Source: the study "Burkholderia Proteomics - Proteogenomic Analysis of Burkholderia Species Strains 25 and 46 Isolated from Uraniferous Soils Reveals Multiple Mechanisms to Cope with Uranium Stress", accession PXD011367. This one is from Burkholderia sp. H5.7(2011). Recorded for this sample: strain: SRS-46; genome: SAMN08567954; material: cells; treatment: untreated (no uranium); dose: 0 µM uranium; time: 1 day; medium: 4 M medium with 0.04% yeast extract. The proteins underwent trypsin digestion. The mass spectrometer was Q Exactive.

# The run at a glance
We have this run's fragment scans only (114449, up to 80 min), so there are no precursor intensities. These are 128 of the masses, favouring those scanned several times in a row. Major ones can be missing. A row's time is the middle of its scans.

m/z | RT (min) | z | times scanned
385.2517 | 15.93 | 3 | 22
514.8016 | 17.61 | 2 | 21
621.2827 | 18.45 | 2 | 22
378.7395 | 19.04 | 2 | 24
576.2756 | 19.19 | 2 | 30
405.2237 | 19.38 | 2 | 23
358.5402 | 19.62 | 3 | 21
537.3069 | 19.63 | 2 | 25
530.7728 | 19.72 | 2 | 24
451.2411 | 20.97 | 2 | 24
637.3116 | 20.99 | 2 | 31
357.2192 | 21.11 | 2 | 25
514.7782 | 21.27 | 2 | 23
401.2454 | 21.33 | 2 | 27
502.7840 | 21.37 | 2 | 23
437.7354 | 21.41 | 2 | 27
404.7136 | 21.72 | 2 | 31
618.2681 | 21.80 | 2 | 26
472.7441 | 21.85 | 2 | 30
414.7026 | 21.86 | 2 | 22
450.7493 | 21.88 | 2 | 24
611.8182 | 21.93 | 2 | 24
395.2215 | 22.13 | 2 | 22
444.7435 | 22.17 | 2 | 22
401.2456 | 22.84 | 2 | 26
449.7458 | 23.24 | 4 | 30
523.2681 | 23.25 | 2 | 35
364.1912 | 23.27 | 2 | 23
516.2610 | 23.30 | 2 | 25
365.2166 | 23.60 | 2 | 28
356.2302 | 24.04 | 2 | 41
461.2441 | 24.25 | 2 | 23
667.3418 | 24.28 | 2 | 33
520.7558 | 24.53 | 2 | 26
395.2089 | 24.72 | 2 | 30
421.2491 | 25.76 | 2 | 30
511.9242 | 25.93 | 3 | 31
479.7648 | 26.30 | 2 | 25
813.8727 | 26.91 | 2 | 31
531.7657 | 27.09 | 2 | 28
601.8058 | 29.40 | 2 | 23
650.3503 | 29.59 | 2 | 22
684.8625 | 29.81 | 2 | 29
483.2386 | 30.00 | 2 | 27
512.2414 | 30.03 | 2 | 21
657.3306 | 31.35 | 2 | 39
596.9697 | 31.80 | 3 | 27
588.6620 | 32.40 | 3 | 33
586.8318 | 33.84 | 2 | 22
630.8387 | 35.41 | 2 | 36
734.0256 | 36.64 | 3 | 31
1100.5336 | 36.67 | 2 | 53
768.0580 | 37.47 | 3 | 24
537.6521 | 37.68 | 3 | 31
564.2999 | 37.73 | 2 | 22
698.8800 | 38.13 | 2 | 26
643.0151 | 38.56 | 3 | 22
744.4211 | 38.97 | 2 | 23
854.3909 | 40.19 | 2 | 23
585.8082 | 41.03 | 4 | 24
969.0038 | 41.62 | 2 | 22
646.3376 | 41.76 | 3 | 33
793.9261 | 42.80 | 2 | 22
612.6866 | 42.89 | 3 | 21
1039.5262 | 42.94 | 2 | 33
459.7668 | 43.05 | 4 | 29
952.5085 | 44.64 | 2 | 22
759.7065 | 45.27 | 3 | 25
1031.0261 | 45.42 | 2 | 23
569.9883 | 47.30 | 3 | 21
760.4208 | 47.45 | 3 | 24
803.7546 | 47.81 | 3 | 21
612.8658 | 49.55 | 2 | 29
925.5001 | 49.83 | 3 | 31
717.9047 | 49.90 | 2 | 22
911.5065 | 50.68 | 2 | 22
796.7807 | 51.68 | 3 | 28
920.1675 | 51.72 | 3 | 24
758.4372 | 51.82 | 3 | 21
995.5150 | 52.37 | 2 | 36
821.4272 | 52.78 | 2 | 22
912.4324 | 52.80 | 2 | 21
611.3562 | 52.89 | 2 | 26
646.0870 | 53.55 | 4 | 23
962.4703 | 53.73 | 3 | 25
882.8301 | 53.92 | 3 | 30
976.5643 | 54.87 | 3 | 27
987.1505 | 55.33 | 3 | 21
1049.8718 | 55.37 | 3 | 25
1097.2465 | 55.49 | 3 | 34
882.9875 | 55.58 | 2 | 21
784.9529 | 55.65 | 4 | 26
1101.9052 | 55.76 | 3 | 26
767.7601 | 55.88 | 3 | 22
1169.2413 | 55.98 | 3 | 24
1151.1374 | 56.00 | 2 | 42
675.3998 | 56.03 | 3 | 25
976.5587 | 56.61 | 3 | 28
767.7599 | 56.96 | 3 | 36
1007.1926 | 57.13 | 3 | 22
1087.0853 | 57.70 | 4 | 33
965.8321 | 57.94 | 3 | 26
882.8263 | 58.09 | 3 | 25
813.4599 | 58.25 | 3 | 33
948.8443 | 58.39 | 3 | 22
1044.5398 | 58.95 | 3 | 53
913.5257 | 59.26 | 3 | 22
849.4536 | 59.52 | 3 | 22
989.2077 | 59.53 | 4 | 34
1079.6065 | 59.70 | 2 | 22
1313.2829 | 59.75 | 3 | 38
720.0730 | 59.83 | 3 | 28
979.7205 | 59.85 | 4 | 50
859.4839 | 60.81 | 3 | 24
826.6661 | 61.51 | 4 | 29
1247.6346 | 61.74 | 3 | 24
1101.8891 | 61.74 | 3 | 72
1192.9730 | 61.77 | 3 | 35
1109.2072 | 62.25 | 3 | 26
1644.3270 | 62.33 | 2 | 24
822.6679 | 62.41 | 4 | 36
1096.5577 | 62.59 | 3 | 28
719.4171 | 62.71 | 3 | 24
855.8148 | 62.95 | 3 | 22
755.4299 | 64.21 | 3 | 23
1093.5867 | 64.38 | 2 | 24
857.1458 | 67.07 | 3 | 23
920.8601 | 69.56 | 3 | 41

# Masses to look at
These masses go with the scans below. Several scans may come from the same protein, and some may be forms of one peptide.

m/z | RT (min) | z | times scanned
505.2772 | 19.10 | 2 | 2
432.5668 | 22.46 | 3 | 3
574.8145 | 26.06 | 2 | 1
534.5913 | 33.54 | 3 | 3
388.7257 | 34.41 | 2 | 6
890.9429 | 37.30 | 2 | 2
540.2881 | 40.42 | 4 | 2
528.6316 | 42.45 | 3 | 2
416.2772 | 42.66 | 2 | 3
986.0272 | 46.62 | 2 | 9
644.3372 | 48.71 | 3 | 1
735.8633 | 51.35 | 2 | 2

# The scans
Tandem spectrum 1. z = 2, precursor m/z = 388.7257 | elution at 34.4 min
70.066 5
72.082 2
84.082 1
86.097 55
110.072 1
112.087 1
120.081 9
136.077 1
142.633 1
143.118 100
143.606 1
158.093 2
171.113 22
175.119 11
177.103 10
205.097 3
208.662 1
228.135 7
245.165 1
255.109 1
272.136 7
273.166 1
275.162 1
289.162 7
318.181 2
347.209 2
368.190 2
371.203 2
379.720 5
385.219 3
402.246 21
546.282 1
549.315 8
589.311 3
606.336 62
Annotation: none made
Matches: no peptide assigned

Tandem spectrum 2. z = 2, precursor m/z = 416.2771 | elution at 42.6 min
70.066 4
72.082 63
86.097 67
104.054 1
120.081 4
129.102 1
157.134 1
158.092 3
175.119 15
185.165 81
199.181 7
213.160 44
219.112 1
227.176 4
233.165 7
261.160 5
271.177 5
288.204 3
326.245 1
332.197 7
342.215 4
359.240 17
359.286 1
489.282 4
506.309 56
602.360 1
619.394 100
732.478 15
Annotation:
  175.119 y1
  288.204 y2
  359.240 y3
  506.309 y4
  619.394 y5
  732.478 y6
  213.160 b2
  326.245 b3
  158.092 y1-NH3
  271.177 y2-NH3
  342.215 y3-NH3
  489.282 y4-NH3
  185.165 a2
  199.181 internal LL-CO
  219.112 internal FA
  227.176 internal LL
  233.165 internal LF-CO
  261.160 internal LF
  332.197 internal LFA
  72.082 Imm-V
  86.097 Imm-L/I
  120.081 Imm-F
Matches:
  VLLFAIR (99%)
Source protein: Lactonase (WK67_00435, A0AAU8U7T0, Burkholderia ubonensis)

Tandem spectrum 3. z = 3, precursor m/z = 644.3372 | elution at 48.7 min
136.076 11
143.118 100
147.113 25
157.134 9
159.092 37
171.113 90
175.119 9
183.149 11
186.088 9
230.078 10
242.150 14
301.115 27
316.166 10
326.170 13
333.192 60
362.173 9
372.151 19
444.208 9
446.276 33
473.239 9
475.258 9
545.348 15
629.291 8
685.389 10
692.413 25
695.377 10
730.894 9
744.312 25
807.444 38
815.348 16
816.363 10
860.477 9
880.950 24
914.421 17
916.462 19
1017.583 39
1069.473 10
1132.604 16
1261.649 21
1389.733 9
Annotation:
  147.113 y1
  333.192 y2
  446.276 y3
  545.348 y4
  692.413 y5
  807.444 y6
  1017.583 y8
  1132.604 y9
  1261.649 y10
  1389.733 y11
  695.377 y11²⁺
  730.894 y12²⁺
  880.950 y15²⁺
  916.462 y16²⁺
  171.113 b2
  242.150 b3
  914.421 b9
  316.166 y2-NH3
  143.118 a2
  186.088 internal AN
  230.078 internal ND
  301.115 internal AND
  326.170 internal DPL
  362.173 internal DFV
  372.151 internal AAND
  444.208 internal DAKE
  473.239 internal PLDF
  475.258 internal LDFV
  685.389 internal PLDFVL
  159.092 Imm-W
Matches:
  VAANDAKEDPLDFVLWK (99%)
Source protein: Cysteine--tRNA ligase (cysS_2, A0AAE8NKP2, Burkholderia cepacia)

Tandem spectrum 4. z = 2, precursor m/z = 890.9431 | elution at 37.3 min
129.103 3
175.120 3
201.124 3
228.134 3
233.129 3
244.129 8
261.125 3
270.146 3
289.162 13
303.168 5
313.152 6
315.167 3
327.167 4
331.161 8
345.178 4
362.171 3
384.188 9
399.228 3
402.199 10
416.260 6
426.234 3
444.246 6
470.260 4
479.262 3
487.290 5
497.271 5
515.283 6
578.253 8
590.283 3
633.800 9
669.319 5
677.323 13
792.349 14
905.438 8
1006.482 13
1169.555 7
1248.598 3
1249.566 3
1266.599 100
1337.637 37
Annotation: none made
Matches: unassigned

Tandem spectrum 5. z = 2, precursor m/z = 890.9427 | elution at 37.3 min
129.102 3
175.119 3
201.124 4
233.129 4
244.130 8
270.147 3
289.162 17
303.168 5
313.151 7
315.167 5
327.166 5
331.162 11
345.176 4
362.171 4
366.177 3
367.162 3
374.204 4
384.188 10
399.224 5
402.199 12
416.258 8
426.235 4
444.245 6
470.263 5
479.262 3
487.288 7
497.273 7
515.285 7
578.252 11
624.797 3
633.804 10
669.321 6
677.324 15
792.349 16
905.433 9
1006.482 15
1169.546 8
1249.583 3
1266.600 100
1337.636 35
Annotation: none made
Matches: unknown

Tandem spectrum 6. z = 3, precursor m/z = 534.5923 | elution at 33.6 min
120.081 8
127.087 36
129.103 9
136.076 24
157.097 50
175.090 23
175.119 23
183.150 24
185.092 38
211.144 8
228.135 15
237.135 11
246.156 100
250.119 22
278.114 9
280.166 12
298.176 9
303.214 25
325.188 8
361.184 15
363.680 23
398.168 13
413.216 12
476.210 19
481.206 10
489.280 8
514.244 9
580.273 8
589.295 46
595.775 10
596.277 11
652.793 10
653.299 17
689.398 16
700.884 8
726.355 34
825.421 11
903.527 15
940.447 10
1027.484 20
Annotation:
  175.119 y1
  246.156 y2
  361.184 y3
  476.210 y4
  589.295 y5
  726.355 y6
  363.680 y6²⁺
  825.421 y7
  413.216 y7²⁺
  940.447 y8
  1027.484 y9
  514.244 y9²⁺
  595.775 y10²⁺
  652.793 y11²⁺
  185.092 b2
  298.176 b3
  280.166 b3-H2O
  157.097 a2
  183.150 internal PL-CO
  211.144 internal PL
  228.135 internal LN
  237.135 internal VH
  250.119 internal NY-CO
  278.114 internal NY
  325.188 internal PLN
  481.206 internal HLDD
  136.076 Imm-Y
  596.277 y10²⁺ 13C
Matches:
  SPLNYSDVHLDDAR (99%)
Source protein: Cysteine--tRNA ligase (cysS_2, A0AAE8NKP2, Burkholderia cepacia)

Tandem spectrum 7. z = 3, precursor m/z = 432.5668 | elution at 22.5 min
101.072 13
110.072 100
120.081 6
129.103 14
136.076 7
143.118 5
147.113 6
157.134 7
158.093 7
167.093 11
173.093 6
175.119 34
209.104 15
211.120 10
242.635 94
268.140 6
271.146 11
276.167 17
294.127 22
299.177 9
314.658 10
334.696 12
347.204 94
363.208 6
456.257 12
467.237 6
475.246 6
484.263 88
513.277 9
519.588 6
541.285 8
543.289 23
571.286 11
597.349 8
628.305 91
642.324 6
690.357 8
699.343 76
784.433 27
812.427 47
Annotation:
  175.119 y1
  276.167 y2
  347.204 y3
  541.285 y5
  271.146 y5²⁺
  513.277 y11²⁺
  475.246 b11²⁺
  158.093 y1-NH3
  101.072 Imm-Q
  110.072 Imm-H
Matches:
  AAQASGAVVHGATR (85%)
  AAQASGAVVGHATR (5%)
These differ by one swap of neighbours.
Source protein: FAD-binding oxidoreductase (E3D37_22680, A0AAX2RMW3, Burkholderia cepacia)

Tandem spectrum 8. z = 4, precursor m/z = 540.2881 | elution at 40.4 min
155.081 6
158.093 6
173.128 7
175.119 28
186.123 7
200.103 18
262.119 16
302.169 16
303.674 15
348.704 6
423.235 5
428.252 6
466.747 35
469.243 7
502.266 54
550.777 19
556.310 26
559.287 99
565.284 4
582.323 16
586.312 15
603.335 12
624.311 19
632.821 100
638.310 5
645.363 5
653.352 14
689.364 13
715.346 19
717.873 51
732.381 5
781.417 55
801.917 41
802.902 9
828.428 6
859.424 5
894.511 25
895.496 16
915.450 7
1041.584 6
Annotation:
  175.119 y1
  603.335 y5
  302.169 y5²⁺
  732.381 y6
  423.235 y7²⁺
  466.747 y8²⁺
  502.266 y9²⁺
  559.287 y10²⁺
  632.821 y11²⁺
  689.364 y12²⁺
  717.873 y13²⁺
  801.917 y15²⁺
  859.424 y16²⁺
  200.103 b3
  158.093 y1-NH3
  715.346 y6-NH3
  828.428 y7-NH3
  550.777 y10-NH3²⁺
  624.311 y11-NH3²⁺
  262.119 internal FN
Matches:
  GAALQDPAGLFNASLEGNTRR (90%)
Source protein: YdhG-like domain-containing protein (WJ33_29350, A0A103R7F0, Burkholderia ubonensis)

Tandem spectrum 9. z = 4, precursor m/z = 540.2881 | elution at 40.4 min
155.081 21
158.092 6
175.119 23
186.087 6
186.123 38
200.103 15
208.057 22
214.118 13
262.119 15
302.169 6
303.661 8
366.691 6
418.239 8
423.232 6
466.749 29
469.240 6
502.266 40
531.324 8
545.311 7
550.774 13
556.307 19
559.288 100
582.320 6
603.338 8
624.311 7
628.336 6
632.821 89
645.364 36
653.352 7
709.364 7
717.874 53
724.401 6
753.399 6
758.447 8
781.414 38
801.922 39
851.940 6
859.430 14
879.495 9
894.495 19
Same precursor as scan 8 and at about the same time. Shared peaks include that scan's y7²⁺, y8²⁺, y9²⁺, y10²⁺, y11²⁺, y13²⁺, y15²⁺ and y16²⁺.
Annotation:
  175.119 y1
  603.338 y5
  302.169 y5²⁺
  366.691 y6²⁺
  423.232 y7²⁺
  466.749 y8²⁺
  502.266 y9²⁺
  559.288 y10²⁺
  632.821 y11²⁺
  717.874 y13²⁺
  753.399 y14²⁺
  801.922 y15²⁺
  859.430 y16²⁺
  200.103 b3
  158.092 y1-NH3
  550.774 y10-NH3²⁺
  624.311 y11-NH3²⁺
  709.364 y13-NH3²⁺
  186.087 internal NA
  262.119 internal FN
Matches:
  GAALQDPAGLFNASLEGNTRR (90%)
Source protein: YdhG-like domain-containing protein (WJ33_29350, A0A103R7F0, Burkholderia ubonensis)

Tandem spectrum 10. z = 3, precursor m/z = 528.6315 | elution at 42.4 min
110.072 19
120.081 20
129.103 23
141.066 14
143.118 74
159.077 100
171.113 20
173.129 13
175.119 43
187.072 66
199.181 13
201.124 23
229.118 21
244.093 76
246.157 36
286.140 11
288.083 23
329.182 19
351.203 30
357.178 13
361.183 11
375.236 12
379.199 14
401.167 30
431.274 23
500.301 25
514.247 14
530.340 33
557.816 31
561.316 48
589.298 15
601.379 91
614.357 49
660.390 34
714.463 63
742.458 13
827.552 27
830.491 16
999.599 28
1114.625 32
Annotation:
  175.119 y1
  431.274 y3
  530.340 y4
  601.379 y5
  714.463 y6
  827.552 y7
  999.599 y9
  500.301 y9²⁺
  1114.625 y10
  557.816 y10²⁺
  614.357 y11²⁺
  187.072 b2
  244.093 b3
  357.178 b4
  159.077 a2
  329.182 a4
  143.118 internal GI-CO
  171.113 internal GI
  201.124 internal LD-CO
  229.118 internal LD
  286.140 internal LDG
  288.083 internal DGD
  401.167 internal LDGD
Matches:
  DAGILDGDLLAVQKR (99%)
Source protein: LexA repressor (lexA, A0A0J6A5K1, Burkholderia cepacia)

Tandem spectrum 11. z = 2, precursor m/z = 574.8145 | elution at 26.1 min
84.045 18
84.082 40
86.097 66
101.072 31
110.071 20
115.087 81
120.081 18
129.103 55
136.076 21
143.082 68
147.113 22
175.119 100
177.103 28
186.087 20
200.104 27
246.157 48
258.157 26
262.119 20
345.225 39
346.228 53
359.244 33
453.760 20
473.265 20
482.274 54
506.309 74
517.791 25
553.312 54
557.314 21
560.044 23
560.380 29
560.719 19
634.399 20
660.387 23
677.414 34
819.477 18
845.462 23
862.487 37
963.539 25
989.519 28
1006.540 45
Annotation: none made
Matches: none found

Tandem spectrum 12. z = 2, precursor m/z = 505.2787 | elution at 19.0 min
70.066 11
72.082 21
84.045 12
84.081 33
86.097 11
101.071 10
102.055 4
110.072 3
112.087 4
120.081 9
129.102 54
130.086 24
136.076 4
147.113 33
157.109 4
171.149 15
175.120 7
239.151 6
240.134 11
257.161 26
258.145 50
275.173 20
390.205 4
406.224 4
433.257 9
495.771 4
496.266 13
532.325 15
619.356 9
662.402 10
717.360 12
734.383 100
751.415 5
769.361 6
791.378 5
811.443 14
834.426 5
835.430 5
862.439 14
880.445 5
Annotation: none made
Matches: unidentified
Several fragments fit a peptide of similar m/z: RYIVSDQK, 2+, precursor 504.78. Ions: y1 147.113, y2 275.173, b3 433.257, b4 532.325, b5 619.356, b6 734.383, b7 862.439

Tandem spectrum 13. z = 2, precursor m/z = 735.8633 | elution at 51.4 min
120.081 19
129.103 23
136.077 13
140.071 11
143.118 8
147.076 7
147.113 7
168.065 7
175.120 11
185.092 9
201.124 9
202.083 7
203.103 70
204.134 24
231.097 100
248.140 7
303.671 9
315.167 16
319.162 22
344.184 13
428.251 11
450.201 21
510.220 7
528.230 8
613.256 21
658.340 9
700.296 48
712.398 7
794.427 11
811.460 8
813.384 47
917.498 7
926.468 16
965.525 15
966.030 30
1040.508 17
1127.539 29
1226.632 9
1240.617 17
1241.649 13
Annotation:
  147.113 y1
  204.134 y2
  319.162 y3
  450.201 y4
  700.296 y6
  813.384 y7
  926.468 y8
  1040.508 y9
  1127.539 y10
  1240.617 y11
  231.097 b2
  344.184 b3
  658.340 b6
  129.103 y1-H2O
  528.230 b5-NH3
  203.103 a2
  201.124 internal LS
  202.083 internal SN
  315.167 internal LSN
  428.251 internal LSNL
  136.077 Imm-Y
Matches:
  TELSNLLSYMDGK (99%)
Source protein: Type VI secretion system (tssB-6, A0AAE8NBT6, Burkholderia cepacia)

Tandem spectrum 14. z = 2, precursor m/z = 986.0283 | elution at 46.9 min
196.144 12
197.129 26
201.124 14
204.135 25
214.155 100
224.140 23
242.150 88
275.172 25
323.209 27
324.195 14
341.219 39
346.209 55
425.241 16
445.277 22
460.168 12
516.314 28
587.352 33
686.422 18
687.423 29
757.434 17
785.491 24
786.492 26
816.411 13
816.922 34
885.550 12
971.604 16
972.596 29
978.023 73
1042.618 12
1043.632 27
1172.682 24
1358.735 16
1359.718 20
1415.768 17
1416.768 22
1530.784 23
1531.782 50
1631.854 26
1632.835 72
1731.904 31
Annotation: none made
Matches: unidentified

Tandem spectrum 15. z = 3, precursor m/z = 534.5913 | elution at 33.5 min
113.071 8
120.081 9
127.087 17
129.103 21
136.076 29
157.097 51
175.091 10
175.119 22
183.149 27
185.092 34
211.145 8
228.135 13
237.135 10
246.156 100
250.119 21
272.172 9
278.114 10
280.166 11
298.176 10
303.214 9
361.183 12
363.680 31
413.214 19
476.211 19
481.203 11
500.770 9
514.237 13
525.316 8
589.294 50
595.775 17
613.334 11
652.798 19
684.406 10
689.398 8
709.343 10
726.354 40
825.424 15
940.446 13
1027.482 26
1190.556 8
Same precursor as scan 6 and at about the same time. Shared peaks include that scan's y6, y6²⁺, y7, y7²⁺, y8, y9, y10²⁺ and y11²⁺.
Annotation:
  175.119 y1
  246.156 y2
  361.183 y3
  476.211 y4
  589.294 y5
  726.354 y6
  363.680 y6²⁺
  825.424 y7
  413.214 y7²⁺
  940.446 y8
  1027.482 y9
  1190.556 y10
  595.775 y10²⁺
  652.798 y11²⁺
  709.343 y12²⁺
  185.092 b2
  298.176 b3
  280.166 b3-H2O
  157.097 a2
  183.149 internal PL-CO
  211.145 internal PL
  228.135 internal LN
  237.135 internal VH
  250.119 internal NY-CO
  278.114 internal NY
  481.203 internal HLDD
  136.076 Imm-Y
Matches:
  SPLNYSDVHLDDAR (99%)
Source protein: Cysteine--tRNA ligase (cysS_2, A0AAE8NKP2, Burkholderia cepacia)

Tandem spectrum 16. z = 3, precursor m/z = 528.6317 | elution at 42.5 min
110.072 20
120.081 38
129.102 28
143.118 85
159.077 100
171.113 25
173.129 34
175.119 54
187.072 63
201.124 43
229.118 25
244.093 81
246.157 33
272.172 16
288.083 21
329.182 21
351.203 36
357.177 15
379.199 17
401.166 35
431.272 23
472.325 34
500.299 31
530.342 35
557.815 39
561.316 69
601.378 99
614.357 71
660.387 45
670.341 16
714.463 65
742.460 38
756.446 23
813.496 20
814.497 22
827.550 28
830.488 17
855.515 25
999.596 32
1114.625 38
Same precursor as scan 10 and at about the same time. The peaks in common include scan 10's y5, y6, y7, y9, y9²⁺, y10, y10²⁺ and y11²⁺.
Annotation:
  175.119 y1
  431.272 y3
  530.342 y4
  601.378 y5
  714.463 y6
  827.550 y7
  999.596 y9
  500.299 y9²⁺
  1114.625 y10
  557.815 y10²⁺
  614.357 y11²⁺
  187.072 b2
  244.093 b3
  357.177 b4
  159.077 a2
  329.182 a4
  143.118 internal GI-CO
  171.113 internal GI
  201.124 internal LD-CO
  229.118 internal LD
  288.083 internal DGD
  401.166 internal LDGD
Matches:
  DAGILDGDLLAVQKR (99%)
Source protein: LexA repressor (lexA, A0A0J6A5K1, Burkholderia cepacia)

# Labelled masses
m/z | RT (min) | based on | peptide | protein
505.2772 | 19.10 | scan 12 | not assigned | -
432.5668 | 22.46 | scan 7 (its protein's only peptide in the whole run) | AAQASGAVVHGATR | FAD-binding oxidoreductase (A0AAX2RMW3) (rests on one peptide)
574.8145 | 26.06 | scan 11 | not assigned | -
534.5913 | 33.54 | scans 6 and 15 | SPLNYSDVHLDDAR | Cysteine--tRNA ligase (A0AAE8NKP2)
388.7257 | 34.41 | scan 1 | not assigned | -
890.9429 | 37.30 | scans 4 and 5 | not assigned | -
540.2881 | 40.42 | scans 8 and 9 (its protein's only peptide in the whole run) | GAALQDPAGLFNASLEGNTRR | YdhG-like domain-containing protein (A0A103R7F0) (rests on one peptide)
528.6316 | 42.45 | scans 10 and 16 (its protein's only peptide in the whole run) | DAGILDGDLLAVQKR | lexA (rests on one peptide)
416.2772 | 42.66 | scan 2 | VLLFAIR | Lactonase (A0AAU8U7T0)
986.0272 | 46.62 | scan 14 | not assigned | -
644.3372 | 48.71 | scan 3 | VAANDAKEDPLDFVLWK | Cysteine--tRNA ligase (A0AAE8NKP2)
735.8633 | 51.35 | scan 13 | TELSNLLSYMDGK | tssB-6

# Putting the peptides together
- Scans 3, 6 and 15: 2 peptides of Cysteine--tRNA ligase (cysS_2, A0AAE8NKP2, Burkholderia cepacia). These scans cover residues 171-187 and 305-318 of its 465 residues.